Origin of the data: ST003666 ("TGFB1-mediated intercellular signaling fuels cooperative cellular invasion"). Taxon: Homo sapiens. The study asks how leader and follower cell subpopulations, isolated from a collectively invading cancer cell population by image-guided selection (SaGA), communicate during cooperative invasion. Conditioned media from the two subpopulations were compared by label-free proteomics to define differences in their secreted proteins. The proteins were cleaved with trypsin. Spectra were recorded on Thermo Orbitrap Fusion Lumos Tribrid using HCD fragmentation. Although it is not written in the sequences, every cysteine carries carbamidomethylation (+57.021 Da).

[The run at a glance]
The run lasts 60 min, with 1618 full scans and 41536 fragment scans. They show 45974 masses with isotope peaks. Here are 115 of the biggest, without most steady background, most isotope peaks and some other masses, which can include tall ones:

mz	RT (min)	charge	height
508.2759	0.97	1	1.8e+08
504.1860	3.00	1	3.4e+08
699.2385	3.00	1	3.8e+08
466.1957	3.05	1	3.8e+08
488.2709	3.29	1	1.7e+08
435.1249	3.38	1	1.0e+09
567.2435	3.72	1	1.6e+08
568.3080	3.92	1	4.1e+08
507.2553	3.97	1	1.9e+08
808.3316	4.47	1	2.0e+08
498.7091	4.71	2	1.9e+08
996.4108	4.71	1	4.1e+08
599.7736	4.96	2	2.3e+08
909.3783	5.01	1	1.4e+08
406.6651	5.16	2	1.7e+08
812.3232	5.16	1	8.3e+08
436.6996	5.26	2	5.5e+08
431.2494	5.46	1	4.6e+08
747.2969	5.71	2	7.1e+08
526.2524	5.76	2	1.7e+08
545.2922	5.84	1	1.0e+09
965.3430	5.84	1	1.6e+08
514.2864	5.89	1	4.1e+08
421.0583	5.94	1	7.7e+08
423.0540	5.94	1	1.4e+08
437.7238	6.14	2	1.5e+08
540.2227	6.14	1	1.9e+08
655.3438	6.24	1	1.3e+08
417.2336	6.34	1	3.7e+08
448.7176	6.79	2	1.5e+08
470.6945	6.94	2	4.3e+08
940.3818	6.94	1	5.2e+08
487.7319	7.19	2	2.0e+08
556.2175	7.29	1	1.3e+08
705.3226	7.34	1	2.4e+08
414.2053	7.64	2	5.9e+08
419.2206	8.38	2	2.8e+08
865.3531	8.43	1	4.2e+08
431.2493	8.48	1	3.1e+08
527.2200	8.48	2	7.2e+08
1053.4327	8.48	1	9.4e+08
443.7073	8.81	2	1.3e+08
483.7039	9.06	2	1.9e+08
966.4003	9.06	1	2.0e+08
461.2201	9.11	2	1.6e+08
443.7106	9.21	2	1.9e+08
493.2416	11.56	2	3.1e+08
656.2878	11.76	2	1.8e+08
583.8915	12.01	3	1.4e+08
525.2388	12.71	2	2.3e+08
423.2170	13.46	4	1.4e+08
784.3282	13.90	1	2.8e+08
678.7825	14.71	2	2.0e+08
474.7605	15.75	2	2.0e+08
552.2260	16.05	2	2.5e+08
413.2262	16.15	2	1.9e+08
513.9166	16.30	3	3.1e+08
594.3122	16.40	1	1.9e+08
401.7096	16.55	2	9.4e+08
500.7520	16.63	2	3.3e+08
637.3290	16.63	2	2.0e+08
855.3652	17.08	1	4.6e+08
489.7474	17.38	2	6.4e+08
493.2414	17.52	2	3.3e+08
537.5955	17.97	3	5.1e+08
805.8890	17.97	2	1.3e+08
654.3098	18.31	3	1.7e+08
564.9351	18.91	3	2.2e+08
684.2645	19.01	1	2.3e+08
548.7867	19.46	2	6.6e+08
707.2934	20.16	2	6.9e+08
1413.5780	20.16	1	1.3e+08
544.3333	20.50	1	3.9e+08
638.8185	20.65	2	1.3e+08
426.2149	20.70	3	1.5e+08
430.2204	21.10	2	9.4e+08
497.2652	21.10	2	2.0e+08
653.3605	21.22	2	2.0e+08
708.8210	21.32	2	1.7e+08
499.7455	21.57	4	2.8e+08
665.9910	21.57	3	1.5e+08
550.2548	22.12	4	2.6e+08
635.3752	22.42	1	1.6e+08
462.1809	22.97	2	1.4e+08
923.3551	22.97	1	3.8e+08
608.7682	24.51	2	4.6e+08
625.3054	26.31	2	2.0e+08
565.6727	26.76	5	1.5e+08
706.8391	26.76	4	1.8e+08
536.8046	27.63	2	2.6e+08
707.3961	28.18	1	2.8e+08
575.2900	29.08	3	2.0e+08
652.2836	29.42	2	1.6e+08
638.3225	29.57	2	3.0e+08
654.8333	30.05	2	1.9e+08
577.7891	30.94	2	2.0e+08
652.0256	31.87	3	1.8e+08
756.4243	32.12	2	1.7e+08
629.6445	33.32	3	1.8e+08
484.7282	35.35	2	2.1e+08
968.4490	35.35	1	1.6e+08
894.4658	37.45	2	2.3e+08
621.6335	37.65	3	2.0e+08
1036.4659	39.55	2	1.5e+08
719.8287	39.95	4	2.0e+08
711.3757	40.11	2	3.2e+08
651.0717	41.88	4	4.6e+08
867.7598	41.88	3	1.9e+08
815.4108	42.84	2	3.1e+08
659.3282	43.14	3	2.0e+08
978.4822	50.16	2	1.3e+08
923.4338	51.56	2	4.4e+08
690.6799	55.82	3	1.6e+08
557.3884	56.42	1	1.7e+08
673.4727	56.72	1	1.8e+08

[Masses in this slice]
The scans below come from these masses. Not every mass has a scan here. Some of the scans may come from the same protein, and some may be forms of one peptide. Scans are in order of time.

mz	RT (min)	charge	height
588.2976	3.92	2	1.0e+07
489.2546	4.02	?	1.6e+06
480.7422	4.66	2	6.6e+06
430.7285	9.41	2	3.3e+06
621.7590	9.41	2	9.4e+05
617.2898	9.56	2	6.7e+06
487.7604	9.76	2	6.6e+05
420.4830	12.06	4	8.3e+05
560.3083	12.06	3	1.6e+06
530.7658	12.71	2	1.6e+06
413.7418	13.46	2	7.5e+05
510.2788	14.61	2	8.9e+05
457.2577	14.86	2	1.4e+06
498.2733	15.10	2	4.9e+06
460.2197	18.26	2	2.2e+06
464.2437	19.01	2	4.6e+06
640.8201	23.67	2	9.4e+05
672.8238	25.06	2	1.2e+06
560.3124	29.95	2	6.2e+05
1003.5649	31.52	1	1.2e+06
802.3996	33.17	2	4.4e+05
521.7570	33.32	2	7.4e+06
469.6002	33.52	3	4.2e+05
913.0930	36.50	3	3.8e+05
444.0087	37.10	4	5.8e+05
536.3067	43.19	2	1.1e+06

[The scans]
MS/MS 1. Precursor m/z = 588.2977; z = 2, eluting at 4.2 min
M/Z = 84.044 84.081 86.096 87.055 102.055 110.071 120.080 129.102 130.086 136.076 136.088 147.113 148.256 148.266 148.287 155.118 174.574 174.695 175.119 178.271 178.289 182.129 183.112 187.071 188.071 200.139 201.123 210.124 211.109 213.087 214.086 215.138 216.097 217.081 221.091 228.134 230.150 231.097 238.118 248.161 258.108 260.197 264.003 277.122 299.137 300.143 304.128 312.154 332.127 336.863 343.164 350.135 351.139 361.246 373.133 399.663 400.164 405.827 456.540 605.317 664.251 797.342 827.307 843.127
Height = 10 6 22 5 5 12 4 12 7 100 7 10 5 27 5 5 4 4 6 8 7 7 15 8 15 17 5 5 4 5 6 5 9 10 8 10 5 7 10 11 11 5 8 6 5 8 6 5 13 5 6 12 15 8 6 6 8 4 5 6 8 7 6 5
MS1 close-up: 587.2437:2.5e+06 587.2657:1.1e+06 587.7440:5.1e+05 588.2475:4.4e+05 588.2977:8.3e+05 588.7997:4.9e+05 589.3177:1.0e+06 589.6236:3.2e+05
Fragment ions:
| m/z | ion |
|---|---|
| 147.113 | y1 |
| 248.161 | y2 |
| 361.246 | y3 |
| 605.317 | y5 |
| 228.134 | b2 |
| 129.102 | y1-H2O |
| 130.086 | y1-NH3 |
| 230.150 | y2-H2O |
| 210.124 | b2-H2O |
| 211.109 | b2-NH3 |
| 797.342 | b7-H2O |
| 200.139 | a2 |
| 84.044 | imm. E-H2O |
| 84.081 | imm. K-NH3 |
| 86.096 | imm. L/I |
| 102.055 | imm. E |
Sequence: QVSQQEDITK
How sure: 99%
From: Inositol monophosphatase 1 (IMPA1, P29218)

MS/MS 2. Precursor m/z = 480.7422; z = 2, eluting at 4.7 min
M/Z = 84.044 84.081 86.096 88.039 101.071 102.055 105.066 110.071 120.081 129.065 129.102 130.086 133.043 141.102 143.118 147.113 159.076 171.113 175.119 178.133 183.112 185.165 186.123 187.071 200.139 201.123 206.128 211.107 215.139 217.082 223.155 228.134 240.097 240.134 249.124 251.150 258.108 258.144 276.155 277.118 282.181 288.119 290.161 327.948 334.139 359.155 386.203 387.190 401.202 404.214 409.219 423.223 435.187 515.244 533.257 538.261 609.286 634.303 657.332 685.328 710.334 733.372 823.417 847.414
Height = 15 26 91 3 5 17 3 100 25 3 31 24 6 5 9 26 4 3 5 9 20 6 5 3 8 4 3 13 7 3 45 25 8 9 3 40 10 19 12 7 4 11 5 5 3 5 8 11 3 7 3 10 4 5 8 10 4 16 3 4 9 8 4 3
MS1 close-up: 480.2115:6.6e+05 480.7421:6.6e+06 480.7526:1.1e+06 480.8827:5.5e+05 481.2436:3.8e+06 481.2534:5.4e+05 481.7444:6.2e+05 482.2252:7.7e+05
Fragment ions:
| m/z | ion |
|---|---|
| 147.113 | y1 |
| 276.155 | y2 |
| 423.223 | y3 |
| 609.286 | y5 |
| 710.334 | y6 |
| 823.417 | y7 |
| 251.150 | b2 |
| 409.219 | b4 |
| 538.261 | b5 |
| 685.328 | b6 |
| 129.102 | y1-H2O |
| 130.086 | y1-NH3 |
| 258.144 | y2-H2O |
| 223.155 | a2 |
| 657.332 | a6 |
| 159.076 | int. TG |
| 187.071 | int. GE |
| 215.139 | int. LT |
| 249.124 | int. EF-CO |
| 277.118 | int. EF |
| 288.119 | int. TGE |
| 334.139 | int. GEF |
| 401.202 | int. LTGE |
| 435.187 | int. TGEF |
| 84.044 | imm. E-H2O |
| 84.081 | imm. K-NH3 |
| 86.096 | imm. L/I |
| 102.055 | imm. E |
| 110.071 | imm. H |
| 120.081 | imm. F |
Sequence: HLTGEFEK
How sure: 99%
From: GTP-binding nuclear protein Ran (RAN, P62826)

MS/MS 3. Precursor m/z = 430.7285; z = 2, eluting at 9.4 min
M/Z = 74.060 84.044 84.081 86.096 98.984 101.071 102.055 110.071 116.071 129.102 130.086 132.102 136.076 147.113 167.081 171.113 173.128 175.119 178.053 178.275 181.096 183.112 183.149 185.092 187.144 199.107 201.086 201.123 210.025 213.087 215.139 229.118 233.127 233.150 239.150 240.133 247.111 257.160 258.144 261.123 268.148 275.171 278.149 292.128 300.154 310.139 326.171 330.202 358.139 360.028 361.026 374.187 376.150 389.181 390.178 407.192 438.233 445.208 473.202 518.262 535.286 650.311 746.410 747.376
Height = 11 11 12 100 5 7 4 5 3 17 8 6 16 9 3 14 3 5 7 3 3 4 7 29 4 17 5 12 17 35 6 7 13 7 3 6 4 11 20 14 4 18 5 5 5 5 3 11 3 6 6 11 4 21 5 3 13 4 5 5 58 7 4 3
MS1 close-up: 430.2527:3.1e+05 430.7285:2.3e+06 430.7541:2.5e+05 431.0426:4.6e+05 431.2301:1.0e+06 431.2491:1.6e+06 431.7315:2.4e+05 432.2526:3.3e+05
Fragment ions:
| m/z | ion |
|---|---|
| 147.113 | y1 |
| 275.171 | y2 |
| 438.233 | y3 |
| 535.286 | y4 |
| 268.148 | y4²⁺ |
| 650.311 | y5 |
| 374.187 | y6²⁺ |
| 326.171 | b3 |
| 129.102 | y1-H2O |
| 130.086 | y1-NH3 |
| 257.160 | y2-H2O |
| 258.144 | y2-NH3 |
| 518.262 | y4-NH3 |
| 183.149 | a2 |
| 185.092 | int. PD-CO |
| 213.087 | int. PD |
| 233.127 | int. PY-CO |
| 261.123 | int. PY |
| 292.128 | int. YQ |
| 310.139 | int. PDP |
| 376.150 | int. DPY |
| 389.181 | int. PYQ |
| 473.202 | int. PDPY |
| 84.044 | imm. Q-NH3 |
| 84.081 | imm. K-NH3 |
| 86.096 | imm. L/I |
| 101.071 | imm. Q |
| 136.076 | imm. Y |
Sequence: LPDPYQK
How sure: 99%
From: Prosaposin (PSAP, P07602)

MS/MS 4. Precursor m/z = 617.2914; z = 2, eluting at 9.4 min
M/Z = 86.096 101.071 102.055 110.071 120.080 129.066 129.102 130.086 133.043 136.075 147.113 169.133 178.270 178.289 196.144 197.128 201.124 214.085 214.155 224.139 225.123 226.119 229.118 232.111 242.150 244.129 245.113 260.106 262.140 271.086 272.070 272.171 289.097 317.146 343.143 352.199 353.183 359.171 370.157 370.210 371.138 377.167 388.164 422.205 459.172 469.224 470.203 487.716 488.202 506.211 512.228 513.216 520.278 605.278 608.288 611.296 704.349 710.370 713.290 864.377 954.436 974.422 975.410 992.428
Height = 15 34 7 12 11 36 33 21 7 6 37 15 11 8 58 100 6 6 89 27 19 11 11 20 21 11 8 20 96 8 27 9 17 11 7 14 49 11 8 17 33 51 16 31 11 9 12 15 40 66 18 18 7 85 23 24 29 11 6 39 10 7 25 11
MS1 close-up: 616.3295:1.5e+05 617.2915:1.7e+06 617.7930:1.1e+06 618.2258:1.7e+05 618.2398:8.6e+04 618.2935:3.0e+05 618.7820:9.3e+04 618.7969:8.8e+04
Fragment ions:
| m/z | ion |
|---|---|
| 147.113 | y1 |
| 262.140 | y2 |
| 377.167 | y3 |
| 506.211 | y4 |
| 605.278 | y5 |
| 704.349 | y6 |
| 864.377 | y7 |
| 992.428 | y8 |
| 242.150 | b2 |
| 370.210 | b3 |
| 129.102 | y1-H2O |
| 130.086 | y1-NH3 |
| 244.129 | y2-H2O |
| 245.113 | y2-NH3 |
| 488.202 | y4-H2O |
| 974.422 | y8-H2O |
| 975.410 | y8-NH3 |
| 487.716 | y8-H2O²⁺ |
| 224.139 | b2-H2O |
| 225.123 | b2-NH3 |
| 352.199 | b3-H2O |
| 353.183 | b3-NH3 |
| 512.228 | b4-H2O |
| 513.216 | b4-NH3 |
| 611.296 | b5-H2O |
| 710.370 | b6-H2O |
| 954.436 | b8-H2O |
| 101.071 | a1 |
| 214.155 | a2 |
| 608.288 | prec-H2O²⁺ |
| 201.124 | int. VE-CO |
| 229.118 | int. VE |
| 232.111 | int. CV-CO |
| 260.106 | int. CV |
| 289.097 | int. QC |
| 388.164 | int. QCV |
| 459.172 | int. VEDD |
| 86.096 | imm. L/I |
| 102.055 | imm. E |
| 133.043 | imm. C(cam) |
Sequence: QIQCVVEDDK
How sure: 99%
From: Elongation factor 1-delta (EEF1D, P29692) (or a close relative)

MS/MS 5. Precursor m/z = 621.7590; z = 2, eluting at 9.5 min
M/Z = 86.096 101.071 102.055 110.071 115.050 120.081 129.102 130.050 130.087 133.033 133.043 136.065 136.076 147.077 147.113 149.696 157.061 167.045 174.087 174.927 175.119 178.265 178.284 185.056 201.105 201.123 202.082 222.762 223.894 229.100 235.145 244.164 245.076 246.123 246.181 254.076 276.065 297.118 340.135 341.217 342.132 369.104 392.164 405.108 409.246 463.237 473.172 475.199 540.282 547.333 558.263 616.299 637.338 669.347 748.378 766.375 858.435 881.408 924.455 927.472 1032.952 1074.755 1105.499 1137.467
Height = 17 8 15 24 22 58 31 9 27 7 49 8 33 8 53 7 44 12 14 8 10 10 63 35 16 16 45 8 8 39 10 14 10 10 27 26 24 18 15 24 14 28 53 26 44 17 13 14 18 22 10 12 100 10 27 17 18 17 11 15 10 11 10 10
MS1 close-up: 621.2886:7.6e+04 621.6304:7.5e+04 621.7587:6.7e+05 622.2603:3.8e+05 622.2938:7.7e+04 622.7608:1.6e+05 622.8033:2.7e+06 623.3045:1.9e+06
Fragment ions:
| m/z | ion |
|---|---|
| 147.113 | y1 |
| 246.181 | y2 |
| 409.246 | y3 |
| 540.282 | y4 |
| 637.338 | y5 |
| 766.375 | y6 |
| 881.408 | y7 |
| 202.082 | b2 |
| 129.102 | y1-H2O |
| 130.087 | y1-NH3 |
| 1137.467 | y9-H2O |
| 185.056 | b2-NH3 |
| 174.087 | a2 |
| 342.132 | int. DEP |
| 392.164 | int. PMY |
| 405.108 | int. CDE |
| 473.172 | int. DEPM |
| 102.055 | imm. E |
| 133.043 | imm. C(cam) |
| 136.076 | imm. Y |
Sequence: SNCDEPMYVK
How sure: 99%
From: Small ribosomal subunit protein eS12 (RPS12, P25398)

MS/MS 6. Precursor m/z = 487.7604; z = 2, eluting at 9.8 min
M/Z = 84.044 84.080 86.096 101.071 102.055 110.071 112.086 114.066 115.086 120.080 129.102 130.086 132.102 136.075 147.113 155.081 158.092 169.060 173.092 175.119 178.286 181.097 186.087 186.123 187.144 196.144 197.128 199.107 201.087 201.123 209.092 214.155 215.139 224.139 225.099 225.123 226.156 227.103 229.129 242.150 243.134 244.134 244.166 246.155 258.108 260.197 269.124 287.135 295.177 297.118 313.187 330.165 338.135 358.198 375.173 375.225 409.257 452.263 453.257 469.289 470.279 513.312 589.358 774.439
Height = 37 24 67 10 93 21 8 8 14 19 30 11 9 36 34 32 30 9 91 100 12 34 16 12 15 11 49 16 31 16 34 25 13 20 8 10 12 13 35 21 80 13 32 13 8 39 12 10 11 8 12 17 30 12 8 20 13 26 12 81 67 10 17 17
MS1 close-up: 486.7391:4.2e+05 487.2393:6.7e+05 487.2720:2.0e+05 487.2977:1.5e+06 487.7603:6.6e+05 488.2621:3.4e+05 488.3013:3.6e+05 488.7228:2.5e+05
Fragment ions:
| m/z | ion |
|---|---|
| 147.113 | y1 |
| 260.197 | y2 |
| 375.225 | y3 |
| 589.358 | y5 |
| 295.177 | y5²⁺ |
| 774.439 | y7 |
| 201.087 | b2 |
| 258.108 | b3 |
| 129.102 | y1-H2O |
| 130.086 | y1-NH3 |
| 358.198 | y3-NH3 |
| 173.092 | a2 |
| 269.124 | int. GQT-H2O |
| 287.135 | int. GQT |
| 330.165 | int. TLD |
| 84.044 | imm. E-H2O |
| 84.080 | imm. K-NH3 |
| 86.096 | imm. L/I |
| 101.071 | imm. Q |
| 102.055 | imm. E |
Sequence: AEGQTLDLK
How sure: 99%
From: Basement membrane-specific heparan sulfate proteoglycan core protein (HSPG2, P98160)

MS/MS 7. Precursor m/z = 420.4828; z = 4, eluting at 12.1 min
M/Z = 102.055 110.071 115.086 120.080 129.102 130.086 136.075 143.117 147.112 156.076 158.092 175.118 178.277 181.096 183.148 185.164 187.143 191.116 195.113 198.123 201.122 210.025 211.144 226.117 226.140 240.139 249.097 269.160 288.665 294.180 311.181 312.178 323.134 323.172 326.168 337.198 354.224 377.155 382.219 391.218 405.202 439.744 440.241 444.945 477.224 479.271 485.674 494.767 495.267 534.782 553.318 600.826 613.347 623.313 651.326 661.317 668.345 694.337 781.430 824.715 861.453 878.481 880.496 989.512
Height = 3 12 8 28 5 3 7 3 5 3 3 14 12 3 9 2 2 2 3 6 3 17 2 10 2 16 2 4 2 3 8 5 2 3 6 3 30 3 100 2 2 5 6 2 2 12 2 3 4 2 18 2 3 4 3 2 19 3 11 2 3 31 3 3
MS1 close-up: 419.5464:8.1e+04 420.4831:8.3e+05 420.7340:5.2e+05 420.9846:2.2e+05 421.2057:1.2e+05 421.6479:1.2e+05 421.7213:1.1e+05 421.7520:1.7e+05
Fragment ions:
| m/z | ion |
|---|---|
| 175.118 | y1 |
| 312.178 | y2 |
| 553.318 | y4 |
| 668.345 | y5 |
| 781.430 | y6 |
| 391.218 | y6²⁺ |
| 878.481 | y7 |
| 439.744 | y7²⁺ |
| 600.826 | y10²⁺ |
| 311.181 | b3 |
| 382.219 | b4 |
| 479.271 | b5 |
| 240.139 | b5²⁺ |
| 288.665 | b6²⁺ |
| 158.092 | y1-NH3 |
| 861.453 | y7-NH3 |
| 989.512 | y8-NH3 |
| 494.767 | y8-H2O²⁺ |
| 354.224 | a4 |
| 183.148 | int. PL-CO |
| 195.113 | int. PP |
| 198.123 | int. PQ-CO |
| 211.144 | int. PL |
| 226.117 | int. PQ |
| 323.172 | int. PPQ |
| 326.168 | int. PLD |
| 110.071 | imm. H |
Sequence: RPGAPPPQPLDLQHR
How sure: 99%
From: Basement membrane-specific heparan sulfate proteoglycan core protein (HSPG2, P98160)

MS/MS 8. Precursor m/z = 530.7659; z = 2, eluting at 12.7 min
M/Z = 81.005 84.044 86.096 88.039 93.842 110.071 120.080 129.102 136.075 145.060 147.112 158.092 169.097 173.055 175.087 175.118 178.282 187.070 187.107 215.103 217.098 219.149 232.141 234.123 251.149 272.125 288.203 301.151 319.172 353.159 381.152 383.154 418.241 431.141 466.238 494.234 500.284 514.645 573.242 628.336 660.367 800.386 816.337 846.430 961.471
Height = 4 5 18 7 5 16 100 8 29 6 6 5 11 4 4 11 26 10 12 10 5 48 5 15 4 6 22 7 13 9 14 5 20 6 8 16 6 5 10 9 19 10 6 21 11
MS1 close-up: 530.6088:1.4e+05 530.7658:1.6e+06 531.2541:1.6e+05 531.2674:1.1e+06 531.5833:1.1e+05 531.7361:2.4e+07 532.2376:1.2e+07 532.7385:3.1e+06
Fragment ions:
| m/z | ion |
|---|---|
| 175.118 | y1 |
| 232.141 | y2 |
| 319.172 | y3 |
| 418.241 | y4 |
| 660.367 | y6 |
| 846.430 | y8 |
| 215.103 | b2 |
| 272.125 | b3 |
| 158.092 | y1-NH3 |
| 383.154 | b4-H2O |
| 187.107 | a2 |
| 431.141 | int. DGEE |
| 84.044 | imm. E-H2O |
| 86.096 | imm. L/I |
| 88.039 | imm. D |
Sequence: VDGEELVSGR
How sure: 99%
From: Basement membrane-specific heparan sulfate proteoglycan core protein (HSPG2, P98160)

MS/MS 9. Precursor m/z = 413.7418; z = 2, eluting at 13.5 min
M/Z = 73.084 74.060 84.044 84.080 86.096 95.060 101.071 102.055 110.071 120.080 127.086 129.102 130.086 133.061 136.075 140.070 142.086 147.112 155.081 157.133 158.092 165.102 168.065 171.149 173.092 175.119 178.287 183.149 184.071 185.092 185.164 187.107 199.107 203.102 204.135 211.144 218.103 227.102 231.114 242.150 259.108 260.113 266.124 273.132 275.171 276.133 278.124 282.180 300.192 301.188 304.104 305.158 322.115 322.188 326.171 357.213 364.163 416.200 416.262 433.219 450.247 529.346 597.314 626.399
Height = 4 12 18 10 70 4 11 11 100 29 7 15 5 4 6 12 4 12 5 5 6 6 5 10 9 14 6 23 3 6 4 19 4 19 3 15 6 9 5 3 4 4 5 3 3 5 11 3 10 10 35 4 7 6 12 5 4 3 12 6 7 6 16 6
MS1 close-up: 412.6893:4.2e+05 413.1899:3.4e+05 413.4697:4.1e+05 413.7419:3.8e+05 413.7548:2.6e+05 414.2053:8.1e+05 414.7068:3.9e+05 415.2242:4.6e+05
Fragment ions:
| m/z | ion |
|---|---|
| 175.119 | y1 |
| 416.262 | y4 |
| 529.346 | y5 |
| 626.399 | y6 |
| 158.092 | y1-NH3 |
| 173.092 | a2 |
| 84.044 | imm. E-H2O |
| 86.096 | imm. L/I |
| 102.055 | imm. E |
Sequence: AEPLALGR
How sure: 75%
Could also be: something unlisted [25%]
From: Basement membrane-specific heparan sulfate proteoglycan core protein (HSPG2, P98160), if the peptide is right

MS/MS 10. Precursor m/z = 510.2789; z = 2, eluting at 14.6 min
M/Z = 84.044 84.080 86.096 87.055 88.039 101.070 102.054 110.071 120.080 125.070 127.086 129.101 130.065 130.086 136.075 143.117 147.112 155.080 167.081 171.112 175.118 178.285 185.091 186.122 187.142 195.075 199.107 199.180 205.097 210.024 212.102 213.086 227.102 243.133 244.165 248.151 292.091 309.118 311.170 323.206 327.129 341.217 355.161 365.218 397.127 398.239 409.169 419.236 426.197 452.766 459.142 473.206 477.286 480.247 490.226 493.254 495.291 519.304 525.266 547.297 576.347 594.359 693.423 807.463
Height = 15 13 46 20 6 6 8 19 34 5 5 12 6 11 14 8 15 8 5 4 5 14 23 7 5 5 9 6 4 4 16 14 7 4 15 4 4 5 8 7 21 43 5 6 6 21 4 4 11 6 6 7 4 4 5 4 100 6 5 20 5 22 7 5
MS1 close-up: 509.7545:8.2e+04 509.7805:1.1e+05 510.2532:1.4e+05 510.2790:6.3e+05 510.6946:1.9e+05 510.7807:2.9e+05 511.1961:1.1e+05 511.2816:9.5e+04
Fragment ions:
| m/z | ion |
|---|---|
| 147.112 | y1 |
| 244.165 | y2 |
| 341.217 | y3 |
| 398.239 | y4 |
| 495.291 | y5 |
| 248.151 | y5²⁺ |
| 594.359 | y6 |
| 693.423 | y7 |
| 807.463 | y8 |
| 452.766 | y9²⁺ |
| 213.086 | b2 |
| 327.129 | b3 |
| 426.197 | b4 |
| 525.266 | b5 |
| 129.101 | y1-H2O |
| 130.086 | y1-NH3 |
| 323.206 | y3-H2O |
| 195.075 | b2-H2O |
| 309.118 | b3-H2O |
| 409.169 | b4-NH3 |
| 88.039 | a1 |
| 185.091 | a2 |
| 127.086 | int. PG-CO |
| 155.080 | int. PG |
| 212.102 | int. PN |
| 311.170 | int. PNV |
| 84.080 | imm. K-NH3 |
| 87.055 | imm. N |
Sequence: DPNVVPGPPK
How sure: 99%
From: Coiled-coil domain-containing protein 80 (CCDC80, Q76M96)

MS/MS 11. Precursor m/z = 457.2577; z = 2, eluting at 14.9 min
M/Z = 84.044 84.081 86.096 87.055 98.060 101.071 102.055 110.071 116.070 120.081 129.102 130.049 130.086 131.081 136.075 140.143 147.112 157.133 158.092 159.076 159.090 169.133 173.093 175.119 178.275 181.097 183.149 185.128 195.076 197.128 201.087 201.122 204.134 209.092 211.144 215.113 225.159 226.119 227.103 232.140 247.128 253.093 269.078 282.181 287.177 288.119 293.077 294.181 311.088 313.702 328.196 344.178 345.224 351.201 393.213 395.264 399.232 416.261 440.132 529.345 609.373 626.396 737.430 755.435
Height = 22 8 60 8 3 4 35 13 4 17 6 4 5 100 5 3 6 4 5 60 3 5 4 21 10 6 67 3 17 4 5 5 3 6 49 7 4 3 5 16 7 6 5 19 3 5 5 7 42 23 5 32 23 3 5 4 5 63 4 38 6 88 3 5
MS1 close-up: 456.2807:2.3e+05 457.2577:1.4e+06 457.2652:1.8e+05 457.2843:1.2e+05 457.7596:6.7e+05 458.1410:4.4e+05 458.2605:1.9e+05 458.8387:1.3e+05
Fragment ions:
| m/z | ion |
|---|---|
| 175.119 | y1 |
| 232.140 | y2 |
| 345.224 | y3 |
| 416.261 | y4 |
| 529.345 | y5 |
| 626.396 | y6 |
| 313.702 | y6²⁺ |
| 755.435 | y7 |
| 159.076 | b2 |
| 288.119 | b3 |
| 158.092 | y1-NH3 |
| 215.113 | y2-NH3 |
| 328.196 | y3-NH3 |
| 399.232 | y4-NH3 |
| 609.373 | y6-NH3 |
| 737.430 | y7-H2O |
| 131.081 | a2 |
| 157.133 | int. LA-CO |
| 173.093 | int. AE-CO |
| 183.149 | int. PL-CO |
| 185.128 | int. LA |
| 201.087 | int. AE |
| 209.092 | int. EP-H2O |
| 211.144 | int. PL |
| 227.103 | int. EP |
| 282.181 | int. PLA |
| 395.264 | int. PLAL |
| 84.044 | imm. E-H2O |
| 86.096 | imm. L/I |
| 102.055 | imm. E |
Sequence: SAEPLALGR
How sure: 99%
From: Basement membrane-specific heparan sulfate proteoglycan core protein (HSPG2, P98160)

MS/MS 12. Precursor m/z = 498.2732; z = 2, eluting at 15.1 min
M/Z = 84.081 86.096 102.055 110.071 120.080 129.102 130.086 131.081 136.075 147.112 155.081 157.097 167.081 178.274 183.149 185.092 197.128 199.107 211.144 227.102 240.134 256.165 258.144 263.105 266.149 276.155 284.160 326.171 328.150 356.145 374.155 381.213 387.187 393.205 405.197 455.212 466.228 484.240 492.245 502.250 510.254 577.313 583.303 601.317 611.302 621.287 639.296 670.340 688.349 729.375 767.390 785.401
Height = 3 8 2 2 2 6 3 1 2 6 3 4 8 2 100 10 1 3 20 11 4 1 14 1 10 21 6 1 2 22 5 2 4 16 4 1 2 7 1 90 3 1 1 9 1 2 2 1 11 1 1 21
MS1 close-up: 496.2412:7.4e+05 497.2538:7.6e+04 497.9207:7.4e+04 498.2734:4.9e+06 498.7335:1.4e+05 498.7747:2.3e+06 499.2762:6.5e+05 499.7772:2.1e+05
Fragment ions:
| m/z | ion |
|---|---|
| 147.112 | y1 |
| 276.155 | y2 |
| 405.197 | y3 |
| 502.250 | y4 |
| 601.317 | y5 |
| 688.349 | y6 |
| 785.401 | y7 |
| 393.205 | y7²⁺ |
| 211.144 | b2 |
| 129.102 | y1-H2O |
| 130.086 | y1-NH3 |
| 258.144 | y2-H2O |
| 387.187 | y3-H2O |
| 484.240 | y4-H2O |
| 583.303 | y5-H2O |
| 670.340 | y6-H2O |
| 767.390 | y7-H2O |
| 183.149 | a2 |
| 157.097 | int. PS-CO |
| 167.081 | int. PS-H2O |
| 185.092 | int. PS |
| 197.128 | int. VP |
| 199.107 | int. PE-CO |
| 227.102 | int. PE |
| 266.149 | int. PSV-H2O |
| 284.160 | int. PSV |
| 326.171 | int. VPE |
| 356.145 | int. PEE |
| 381.213 | int. PSVP |
| 455.212 | int. VPEE |
| 510.254 | int. PSVPE |
| 639.296 | int. PSVPEE |
| 84.081 | imm. K-NH3 |
| 86.096 | imm. L/I |
| 102.055 | imm. E |
Sequence: PLPSVPEEK
How sure: 99%
From: Serine/threonine-protein kinase PAK 2 (PAK2, Q13177)

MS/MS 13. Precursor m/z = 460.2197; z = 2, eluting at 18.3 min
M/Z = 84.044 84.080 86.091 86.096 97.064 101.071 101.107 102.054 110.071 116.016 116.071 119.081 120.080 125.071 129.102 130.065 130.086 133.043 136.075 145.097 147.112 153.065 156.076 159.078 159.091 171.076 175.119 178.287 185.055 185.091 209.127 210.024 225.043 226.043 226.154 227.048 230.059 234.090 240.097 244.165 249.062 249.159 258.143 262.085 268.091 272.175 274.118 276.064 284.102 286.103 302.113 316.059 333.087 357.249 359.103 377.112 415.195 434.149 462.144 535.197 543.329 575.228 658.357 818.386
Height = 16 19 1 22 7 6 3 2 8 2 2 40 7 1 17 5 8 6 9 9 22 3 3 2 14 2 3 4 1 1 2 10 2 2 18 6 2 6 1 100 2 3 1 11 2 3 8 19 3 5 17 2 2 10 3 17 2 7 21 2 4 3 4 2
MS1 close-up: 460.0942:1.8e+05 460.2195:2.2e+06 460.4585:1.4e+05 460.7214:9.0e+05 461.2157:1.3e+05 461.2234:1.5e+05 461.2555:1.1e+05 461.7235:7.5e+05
Fragment ions:
| m/z | ion |
|---|---|
| 147.112 | y1 |
| 244.165 | y2 |
| 357.249 | y3 |
| 543.329 | y4 |
| 658.357 | y5 |
| 818.386 | y6 |
| 262.085 | b2 |
| 377.112 | b3 |
| 129.102 | y1-H2O |
| 130.086 | y1-NH3 |
| 226.154 | y2-H2O |
| 359.103 | b3-H2O |
| 234.090 | a2 |
| 274.118 | int. DW-CO |
| 276.064 | int. CD |
| 302.113 | int. DW |
| 415.195 | int. DWL |
| 462.144 | int. CDW |
| 575.228 | int. CDWL |
| 84.080 | imm. K-NH3 |
| 86.096 | imm. L/I |
| 101.107 | imm. K |
| 133.043 | imm. C(cam) |
| 159.091 | imm. W |
Sequence: TCDWLPK
How sure: 99%
From: Prosaposin (PSAP, P07602)

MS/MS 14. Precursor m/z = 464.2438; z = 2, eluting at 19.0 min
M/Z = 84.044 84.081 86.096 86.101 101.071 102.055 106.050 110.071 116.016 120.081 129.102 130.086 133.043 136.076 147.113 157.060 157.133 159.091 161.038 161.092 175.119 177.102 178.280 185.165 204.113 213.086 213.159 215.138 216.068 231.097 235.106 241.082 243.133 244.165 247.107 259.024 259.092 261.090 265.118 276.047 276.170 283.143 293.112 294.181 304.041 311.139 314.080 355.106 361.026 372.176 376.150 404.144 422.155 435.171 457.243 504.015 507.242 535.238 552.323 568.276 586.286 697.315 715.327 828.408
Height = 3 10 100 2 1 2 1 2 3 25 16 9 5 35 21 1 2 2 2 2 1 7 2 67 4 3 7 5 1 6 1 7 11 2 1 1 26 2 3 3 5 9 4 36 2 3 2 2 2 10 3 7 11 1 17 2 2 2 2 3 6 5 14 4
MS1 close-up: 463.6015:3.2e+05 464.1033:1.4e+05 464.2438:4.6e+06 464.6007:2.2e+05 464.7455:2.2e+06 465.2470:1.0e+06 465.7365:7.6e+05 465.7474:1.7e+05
Fragment ions:
| m/z | ion |
|---|---|
| 147.113 | y1 |
| 294.181 | y2 |
| 457.243 | y3 |
| 586.286 | y4 |
| 715.327 | y5 |
| 828.408 | y6 |
| 213.159 | b2 |
| 129.102 | y1-H2O |
| 130.086 | y1-NH3 |
| 276.170 | y2-H2O |
| 568.276 | y4-H2O |
| 697.315 | y5-H2O |
| 185.165 | a2 |
| 215.138 | int. IE-CO |
| 231.097 | int. EE-CO |
| 241.082 | int. EE-H2O |
| 243.133 | int. IE |
| 259.092 | int. EE |
| 265.118 | int. EY-CO |
| 283.143 | int. YF-CO |
| 293.112 | int. EY |
| 311.139 | int. YF |
| 372.176 | int. IEE |
| 404.144 | int. EEY-H2O |
| 422.155 | int. EEY |
| 535.238 | int. IEEY |
| 84.044 | imm. E-H2O |
| 84.081 | imm. K-NH3 |
| 86.096 | imm. L/I |
| 102.055 | imm. E |
| 120.081 | imm. F |
| 136.076 | imm. Y |
Sequence: VIEEYFK
How sure: 98%
From: Small ribosomal subunit protein eS12 (RPS12, P25398) (or a close relative)

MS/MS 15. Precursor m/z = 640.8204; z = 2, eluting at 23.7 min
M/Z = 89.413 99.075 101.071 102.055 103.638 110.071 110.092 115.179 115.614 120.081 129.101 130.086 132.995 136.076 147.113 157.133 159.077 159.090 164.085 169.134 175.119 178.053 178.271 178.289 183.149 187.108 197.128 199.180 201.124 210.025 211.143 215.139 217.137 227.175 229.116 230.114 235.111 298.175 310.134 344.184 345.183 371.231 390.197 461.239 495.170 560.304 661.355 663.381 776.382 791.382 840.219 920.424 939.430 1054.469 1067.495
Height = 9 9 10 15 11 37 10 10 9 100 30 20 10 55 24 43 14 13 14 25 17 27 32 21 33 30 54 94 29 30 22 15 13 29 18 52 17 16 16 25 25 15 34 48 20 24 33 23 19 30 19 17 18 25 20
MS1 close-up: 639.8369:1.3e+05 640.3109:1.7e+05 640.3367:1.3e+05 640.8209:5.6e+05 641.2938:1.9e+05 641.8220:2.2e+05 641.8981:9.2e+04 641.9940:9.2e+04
Fragment ions:
| m/z | ion |
|---|---|
| 147.113 | y1 |
| 390.197 | y4 |
| 461.239 | y5 |
| 560.304 | y6 |
| 661.355 | y7 |
| 776.382 | y8 |
| 939.430 | y9 |
| 1054.469 | y10 |
| 227.175 | b2 |
| 129.101 | y1-H2O |
| 130.086 | y1-NH3 |
| 199.180 | a2 |
| 495.170 | int. DYDT |
| 136.076 | imm. Y |
Sequence: LLDYDTVAGADK
How sure: 99%
From: Splicing factor 3B subunit 3 (SF3B3, Q15393)

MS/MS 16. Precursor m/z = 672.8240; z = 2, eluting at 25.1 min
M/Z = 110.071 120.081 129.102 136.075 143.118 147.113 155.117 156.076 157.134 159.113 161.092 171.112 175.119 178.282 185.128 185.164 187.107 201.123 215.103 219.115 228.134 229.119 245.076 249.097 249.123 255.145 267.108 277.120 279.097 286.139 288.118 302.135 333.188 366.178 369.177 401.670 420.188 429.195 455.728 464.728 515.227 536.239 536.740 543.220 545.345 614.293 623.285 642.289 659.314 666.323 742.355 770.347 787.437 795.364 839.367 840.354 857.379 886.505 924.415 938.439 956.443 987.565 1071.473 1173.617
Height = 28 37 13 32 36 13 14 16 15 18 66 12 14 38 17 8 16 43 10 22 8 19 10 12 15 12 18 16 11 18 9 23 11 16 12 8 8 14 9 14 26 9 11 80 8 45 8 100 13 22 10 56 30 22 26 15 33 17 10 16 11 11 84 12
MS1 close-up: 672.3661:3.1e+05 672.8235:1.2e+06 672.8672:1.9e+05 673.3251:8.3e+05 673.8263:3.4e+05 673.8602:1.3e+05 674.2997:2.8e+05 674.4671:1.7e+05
Fragment ions:
| m/z | ion |
|---|---|
| 161.092 | y2 |
| 277.120 | b2 |
| 543.220 | b4 |
| 642.289 | b5 |
| 770.347 | b6 |
| 857.379 | b7 |
| 429.195 | b7²⁺ |
| 956.443 | b8 |
| 1071.473 | b9 |
| 536.239 | b9²⁺ |
| 839.367 | b7-H2O |
| 840.354 | b7-NH3 |
| 420.188 | b7-H2O²⁺ |
| 938.439 | b8-H2O |
| 249.123 | a2 |
| 515.227 | a4 |
| 614.293 | a5 |
| 742.355 | a6 |
| 157.134 | int. IA-CO |
| 159.113 | int. SV-CO |
| 185.128 | int. IA |
| 187.107 | int. SV |
| 201.123 | int. DI-CO |
| 215.103 | int. VD |
| 228.134 | int. VQ |
| 229.119 | int. DI |
| 249.097 | int. EH-H2O |
| 267.108 | int. EH |
| 302.135 | int. SVD |
| 366.178 | int. EHV |
| 110.071 | imm. H |
| 120.081 | imm. F |
| 536.740 | b9²⁺ 13C |
Sequence: FEEHVQSVDIAA
How sure: 99%
From: Elongation factor 1-delta (EEF1D, P29692)

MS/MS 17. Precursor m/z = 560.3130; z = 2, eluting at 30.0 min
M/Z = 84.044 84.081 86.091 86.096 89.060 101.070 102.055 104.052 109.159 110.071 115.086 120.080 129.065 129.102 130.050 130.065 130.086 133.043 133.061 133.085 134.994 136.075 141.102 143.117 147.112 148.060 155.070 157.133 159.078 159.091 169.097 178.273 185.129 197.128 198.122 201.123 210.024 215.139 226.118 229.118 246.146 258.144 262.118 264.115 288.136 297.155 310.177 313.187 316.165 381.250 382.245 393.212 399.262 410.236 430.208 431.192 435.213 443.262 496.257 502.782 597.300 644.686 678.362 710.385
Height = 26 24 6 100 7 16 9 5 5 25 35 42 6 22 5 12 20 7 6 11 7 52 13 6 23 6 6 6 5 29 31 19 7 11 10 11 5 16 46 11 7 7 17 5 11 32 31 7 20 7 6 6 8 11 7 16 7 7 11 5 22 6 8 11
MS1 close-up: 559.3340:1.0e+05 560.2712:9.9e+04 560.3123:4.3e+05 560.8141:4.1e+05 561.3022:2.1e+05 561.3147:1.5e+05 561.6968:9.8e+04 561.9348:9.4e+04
Fragment ions:
| m/z | ion |
|---|---|
| 147.112 | y1 |
| 310.177 | y2 |
| 496.257 | y3 |
| 597.300 | y4 |
| 710.385 | y5 |
| 226.118 | b2 |
| 297.155 | b3 |
| 410.236 | b4 |
| 129.102 | y1-H2O |
| 130.086 | y1-NH3 |
| 502.782 | y8-H2O²⁺ |
| 393.212 | b4-NH3 |
| 198.122 | a2 |
| 382.245 | a4 |
| 157.133 | int. AI-CO |
| 185.129 | int. AI |
| 197.128 | int. IT-H2O |
| 215.139 | int. IT |
| 288.136 | int. TW |
| 313.187 | int. QAI |
| 399.262 | int. AIIT |
| 84.044 | imm. Q-NH3 |
| 84.081 | imm. K-NH3 |
| 86.096 | imm. L/I |
| 101.070 | imm. Q |
| 136.075 | imm. Y |
| 159.091 | imm. W |
Sequence: PQAIITWYK
How sure: 99%
From: Basement membrane-specific heparan sulfate proteoglycan core protein (HSPG2, P98160)

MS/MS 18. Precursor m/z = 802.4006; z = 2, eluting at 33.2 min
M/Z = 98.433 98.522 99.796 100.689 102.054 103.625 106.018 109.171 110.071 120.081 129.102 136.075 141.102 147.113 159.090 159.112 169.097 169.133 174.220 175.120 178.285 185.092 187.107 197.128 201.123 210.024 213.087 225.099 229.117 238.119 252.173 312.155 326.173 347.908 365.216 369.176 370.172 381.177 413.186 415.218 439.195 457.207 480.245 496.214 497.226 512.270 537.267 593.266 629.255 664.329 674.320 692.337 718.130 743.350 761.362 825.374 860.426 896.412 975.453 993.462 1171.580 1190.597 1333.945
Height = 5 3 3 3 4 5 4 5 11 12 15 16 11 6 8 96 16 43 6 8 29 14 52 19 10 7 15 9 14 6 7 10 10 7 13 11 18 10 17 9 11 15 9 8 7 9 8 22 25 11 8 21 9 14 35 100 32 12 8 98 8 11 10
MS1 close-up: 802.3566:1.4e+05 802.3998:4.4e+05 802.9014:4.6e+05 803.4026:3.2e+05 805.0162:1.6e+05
Fragment ions:
| m/z | ion |
|---|---|
| 370.172 | y3 |
| 457.207 | y4 |
| 629.255 | y6 |
| 825.374 | y8 |
| 413.186 | y8²⁺ |
| 896.412 | y9 |
| 993.462 | y10 |
| 497.226 | y10²⁺ |
| 187.107 | b2 |
| 415.218 | b4 |
| 512.270 | b5 |
| 439.195 | y4-H2O |
| 975.453 | y10-H2O |
| 1171.580 | y12-H2O |
| 169.097 | b2-H2O |
| 159.112 | a2 |
| 169.133 | int. PV-CO |
| 185.092 | int. DP-CO |
| 197.128 | int. PV |
| 201.123 | int. ID-CO |
| 213.087 | int. DP |
| 225.099 | int. SH |
| 229.117 | int. ID |
| 312.155 | int. DPV |
| 326.173 | int. IDP |
| 365.216 | int. PVPA |
| 369.176 | int. PVGD |
| 537.267 | int. PAPVGD |
| 593.266 | int. PVGDSH |
| 110.071 | imm. H |
Sequence: SVIDPVPAPVGDSHVD
How sure: 99%
From: Serine/threonine-protein kinase PAK 2 (PAK2, Q13177)

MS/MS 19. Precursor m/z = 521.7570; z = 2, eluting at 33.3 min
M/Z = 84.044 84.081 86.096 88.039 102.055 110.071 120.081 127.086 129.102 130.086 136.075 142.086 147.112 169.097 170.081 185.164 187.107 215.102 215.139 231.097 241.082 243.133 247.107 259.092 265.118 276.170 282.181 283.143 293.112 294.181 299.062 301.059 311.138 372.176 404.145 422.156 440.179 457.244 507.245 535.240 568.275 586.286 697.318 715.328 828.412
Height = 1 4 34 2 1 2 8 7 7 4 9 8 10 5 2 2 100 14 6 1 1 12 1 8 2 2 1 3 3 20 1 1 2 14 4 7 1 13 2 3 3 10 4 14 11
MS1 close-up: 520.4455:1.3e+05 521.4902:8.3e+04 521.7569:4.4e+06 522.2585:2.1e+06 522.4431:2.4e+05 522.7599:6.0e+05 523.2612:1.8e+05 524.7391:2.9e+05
Against scan 14, this peptide measures about 115.03 Da heavier. Shared peaks include scan 14's y1, y2, y3, y4, y5 and y6.
Fragment ions:
| m/z | ion |
|---|---|
| 147.112 | y1 |
| 294.181 | y2 |
| 457.244 | y3 |
| 586.286 | y4 |
| 715.328 | y5 |
| 828.412 | y6 |
| 215.102 | b2 |
| 129.102 | y1-H2O |
| 130.086 | y1-NH3 |
| 276.170 | y2-H2O |
| 568.275 | y4-H2O |
| 697.318 | y5-H2O |
| 88.039 | a1 |
| 187.107 | a2 |
| 215.139 | int. IE-CO |
| 231.097 | int. EE-CO |
| 241.082 | int. EE-H2O |
| 243.133 | int. IE |
| 259.092 | int. EE |
| 265.118 | int. EY-CO |
| 283.143 | int. YF-CO |
| 293.112 | int. EY |
| 311.138 | int. YF |
| 372.176 | int. IEE |
| 404.145 | int. EEY-H2O |
| 422.156 | int. EEY |
| 440.179 | int. EYF |
| 535.240 | int. IEEY |
| 84.044 | imm. E-H2O |
| 84.081 | imm. K-NH3 |
| 86.096 | imm. L/I |
| 102.055 | imm. E |
| 120.081 | imm. F |
| 136.075 | imm. Y |
Sequence: DVIEEYFK
How sure: 99%
From: Small ribosomal subunit protein eS12 (RPS12, P25398)

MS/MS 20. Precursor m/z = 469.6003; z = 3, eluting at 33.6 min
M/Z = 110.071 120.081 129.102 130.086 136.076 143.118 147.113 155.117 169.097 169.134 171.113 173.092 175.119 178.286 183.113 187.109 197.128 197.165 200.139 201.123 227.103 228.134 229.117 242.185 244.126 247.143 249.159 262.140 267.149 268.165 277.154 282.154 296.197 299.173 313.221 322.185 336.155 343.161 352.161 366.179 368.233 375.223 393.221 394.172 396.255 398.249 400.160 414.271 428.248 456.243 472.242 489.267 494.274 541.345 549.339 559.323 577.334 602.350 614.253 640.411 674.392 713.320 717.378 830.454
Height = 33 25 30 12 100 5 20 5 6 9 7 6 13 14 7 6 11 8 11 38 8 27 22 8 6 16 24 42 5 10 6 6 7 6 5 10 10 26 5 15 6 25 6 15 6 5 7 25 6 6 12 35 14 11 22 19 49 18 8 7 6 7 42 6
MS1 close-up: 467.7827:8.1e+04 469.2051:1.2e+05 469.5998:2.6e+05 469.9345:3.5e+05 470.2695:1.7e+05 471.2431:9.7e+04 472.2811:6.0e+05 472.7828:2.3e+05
Fragment ions:
| m/z | ion |
|---|---|
| 147.113 | y1 |
| 262.140 | y2 |
| 375.223 | y3 |
| 489.267 | y4 |
| 602.350 | y5 |
| 717.378 | y6 |
| 830.454 | y7 |
| 242.185 | b2 |
| 414.271 | b4 |
| 577.334 | b5 |
| 129.102 | y1-H2O |
| 130.086 | y1-NH3 |
| 244.126 | y2-H2O |
| 472.242 | y4-NH3 |
| 559.323 | b5-H2O |
| 549.339 | a5 |
| 173.092 | int. TA |
| 200.139 | int. LN-CO |
| 201.123 | int. LD-CO |
| 228.134 | int. LN |
| 229.117 | int. LD |
| 249.159 | int. YL-CO |
| 277.154 | int. YL |
| 336.155 | int. TAY |
| 343.161 | int. DLN |
| 456.243 | int. LDLN |
| 136.076 | imm. Y |
Sequence: KLTAYLDLNLDK
How sure: 98%
From: Integral membrane protein 2B (ITM2B, Q9Y287)

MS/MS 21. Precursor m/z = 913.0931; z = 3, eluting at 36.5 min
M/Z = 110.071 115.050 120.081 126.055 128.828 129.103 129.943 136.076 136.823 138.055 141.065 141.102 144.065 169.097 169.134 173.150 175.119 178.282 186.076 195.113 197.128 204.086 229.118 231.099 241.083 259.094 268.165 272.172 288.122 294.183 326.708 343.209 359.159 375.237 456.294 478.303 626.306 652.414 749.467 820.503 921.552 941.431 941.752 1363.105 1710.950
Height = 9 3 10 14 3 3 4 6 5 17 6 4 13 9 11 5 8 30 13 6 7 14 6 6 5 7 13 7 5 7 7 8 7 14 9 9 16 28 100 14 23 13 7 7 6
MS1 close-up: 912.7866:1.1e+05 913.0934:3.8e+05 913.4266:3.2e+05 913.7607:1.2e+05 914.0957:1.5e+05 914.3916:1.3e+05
Fragment ions:
| m/z | ion |
|---|---|
| 175.119 | y1 |
| 272.172 | y2 |
| 343.209 | y3 |
| 456.294 | y4 |
| 652.414 | y6 |
| 326.708 | y6²⁺ |
| 749.467 | y7 |
| 375.237 | y7²⁺ |
| 820.503 | y8 |
| 921.552 | y9 |
| 288.122 | b3 |
| 359.159 | b4 |
| 141.065 | b2-H2O |
| 141.102 | int. AP-CO |
| 169.097 | int. AP |
| 169.134 | int. PV-CO |
| 195.113 | int. PP |
| 197.128 | int. PV |
| 231.099 | int. TE |
| 241.083 | int. EE-H2O |
| 259.094 | int. EE |
| 268.165 | int. PAV |
| 294.183 | int. PPV |
| 478.303 | int. PPVIA |
Sequence: GTEAPAVVTEEEDDDEETAPPVIAPR
How sure: 90%
From: Serine/threonine-protein kinase PAK 2 (PAK2, Q13177)

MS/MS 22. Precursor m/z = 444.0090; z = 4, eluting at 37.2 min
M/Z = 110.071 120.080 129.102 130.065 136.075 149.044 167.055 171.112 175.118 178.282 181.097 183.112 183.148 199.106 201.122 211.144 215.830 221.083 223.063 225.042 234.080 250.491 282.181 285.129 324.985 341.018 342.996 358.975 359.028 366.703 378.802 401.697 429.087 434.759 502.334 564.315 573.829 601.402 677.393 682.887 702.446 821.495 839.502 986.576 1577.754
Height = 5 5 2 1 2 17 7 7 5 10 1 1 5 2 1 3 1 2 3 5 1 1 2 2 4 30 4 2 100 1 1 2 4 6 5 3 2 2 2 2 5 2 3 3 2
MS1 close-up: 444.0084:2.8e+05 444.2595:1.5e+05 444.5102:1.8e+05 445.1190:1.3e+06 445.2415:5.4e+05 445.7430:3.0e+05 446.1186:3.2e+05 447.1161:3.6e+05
Fragment ions:
| m/z | ion |
|---|---|
| 175.118 | y1 |
| 502.334 | y4 |
| 601.402 | y5 |
| 702.446 | y6 |
| 839.502 | y7 |
| 986.576 | y8 |
| 682.887 | y12²⁺ |
| 199.106 | b2 |
| 821.495 | y7-H2O |
| 181.097 | b2-H2O |
| 171.112 | a2 |
| 110.071 | imm. H |
| 120.080 | imm. F |
Sequence: PTPLALGHFHTVTLLR
How sure: 99%
From: Basement membrane-specific heparan sulfate proteoglycan core protein (HSPG2, P98160)

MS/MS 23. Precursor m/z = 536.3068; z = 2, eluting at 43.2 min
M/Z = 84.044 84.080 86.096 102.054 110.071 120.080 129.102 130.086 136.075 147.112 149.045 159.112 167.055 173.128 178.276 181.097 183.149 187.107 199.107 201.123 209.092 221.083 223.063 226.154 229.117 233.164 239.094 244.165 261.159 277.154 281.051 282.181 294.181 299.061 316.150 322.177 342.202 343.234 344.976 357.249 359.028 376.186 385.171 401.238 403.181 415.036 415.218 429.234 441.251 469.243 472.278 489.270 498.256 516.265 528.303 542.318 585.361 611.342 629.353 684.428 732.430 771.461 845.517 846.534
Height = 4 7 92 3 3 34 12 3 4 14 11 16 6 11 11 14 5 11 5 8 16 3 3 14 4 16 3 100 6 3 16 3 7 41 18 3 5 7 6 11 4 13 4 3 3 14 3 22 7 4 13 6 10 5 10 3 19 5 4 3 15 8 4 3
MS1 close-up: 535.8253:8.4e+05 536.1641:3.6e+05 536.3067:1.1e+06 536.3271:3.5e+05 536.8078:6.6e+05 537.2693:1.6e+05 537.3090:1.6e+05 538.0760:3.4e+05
Fragment ions:
| m/z | ion |
|---|---|
| 147.112 | y1 |
| 244.165 | y2 |
| 357.249 | y3 |
| 472.278 | y4 |
| 585.361 | y5 |
| 732.430 | y6 |
| 845.517 | y7 |
| 129.102 | y1-H2O |
| 130.086 | y1-NH3 |
| 226.154 | y2-H2O |
| 209.092 | b2-H2O |
| 322.177 | b3-H2O |
| 469.243 | b4-H2O |
| 102.054 | a1 |
| 199.107 | a2 |
| 201.123 | int. LD-CO |
| 229.117 | int. LD |
| 233.164 | int. LF-CO |
| 261.159 | int. LF |
| 342.202 | int. LDL |
| 376.186 | int. FLD |
| 489.270 | int. LFLD |
| 84.044 | imm. E-H2O |
| 84.080 | imm. K-NH3 |
| 86.096 | imm. L/I |
| 120.080 | imm. F |
Sequence: EPLFLDLPK
How sure: 99%
From: Cathepsin L2 (CTSV, O60911)

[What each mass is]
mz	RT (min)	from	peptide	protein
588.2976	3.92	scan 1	QVSQQEDITK	IMPA1
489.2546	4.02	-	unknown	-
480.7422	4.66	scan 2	HLTGEFEK	RAN
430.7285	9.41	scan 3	LPDPYQK	PSAP
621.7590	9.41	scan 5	SNCDEPMYVK	RPS12
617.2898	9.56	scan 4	QIQCVVEDDK	EEF1D (or a close relative)
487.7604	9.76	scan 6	AEGQTLDLK	HSPG2
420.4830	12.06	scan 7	RPGAPPPQPLDLQHR	HSPG2
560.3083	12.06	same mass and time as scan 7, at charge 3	RPGAPPPQPLDLQHR	HSPG2
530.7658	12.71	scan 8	VDGEELVSGR	HSPG2
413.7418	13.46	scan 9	AEPLALGR (uncertain)	HSPG2, if the peptide is right
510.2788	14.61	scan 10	DPNVVPGPPK	CCDC80
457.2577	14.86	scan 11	SAEPLALGR	HSPG2
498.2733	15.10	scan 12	PLPSVPEEK	PAK2
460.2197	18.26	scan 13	TCDWLPK	PSAP
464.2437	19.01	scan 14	VIEEYFK	RPS12 (or a close relative)
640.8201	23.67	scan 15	LLDYDTVAGADK	SF3B3
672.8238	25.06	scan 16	FEEHVQSVDIAA	EEF1D
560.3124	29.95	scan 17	PQAIITWYK	HSPG2
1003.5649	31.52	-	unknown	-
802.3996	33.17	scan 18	SVIDPVPAPVGDSHVD	PAK2
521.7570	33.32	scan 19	DVIEEYFK	RPS12
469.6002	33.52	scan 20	KLTAYLDLNLDK	ITM2B
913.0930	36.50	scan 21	GTEAPAVVTEEEDDDEETAPPVIAPR	PAK2
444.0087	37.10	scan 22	PTPLALGHFHTVTLLR	HSPG2
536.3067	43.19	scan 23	EPLFLDLPK	CTSV

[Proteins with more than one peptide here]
- Scans 3 and 13: 2 peptides of Prosaposin (PSAP, P07602). These scans cover residues 93-99 and 443-449 of its 524 residues.
- Scans 4 and 16: 2 peptides of Elongation factor 1-delta (EEF1D, P29692). These scans cover residues 244-253 and 266-277 of its 281 residues. 1 of the peptides could also come from a close relative.
- Scans 5, 14 and 19: 3 peptides of Small ribosomal subunit protein eS12 (RPS12, P25398). These scans cover residues 54-63 and 122-129 of its 132 residues. 1 of the peptides could also come from a close relative.
- Scans 6, 7, 8, 11, 17 and 22: 6 peptides of Basement membrane-specific heparan sulfate proteoglycan core protein (HSPG2, P98160). These scans cover residues 2657-2665, 2839-2847, 3749-3764, 4004-4012, 4309-4318 and 4365-4379 of its 4391 residues. Scan 9 may belong here too.
- Scans 12, 18 and 21: 3 peptides of Serine/threonine-protein kinase PAK 2 (PAK2, Q13177). These scans cover residues 39-47, 161-186 and 197-212 of its 524 residues.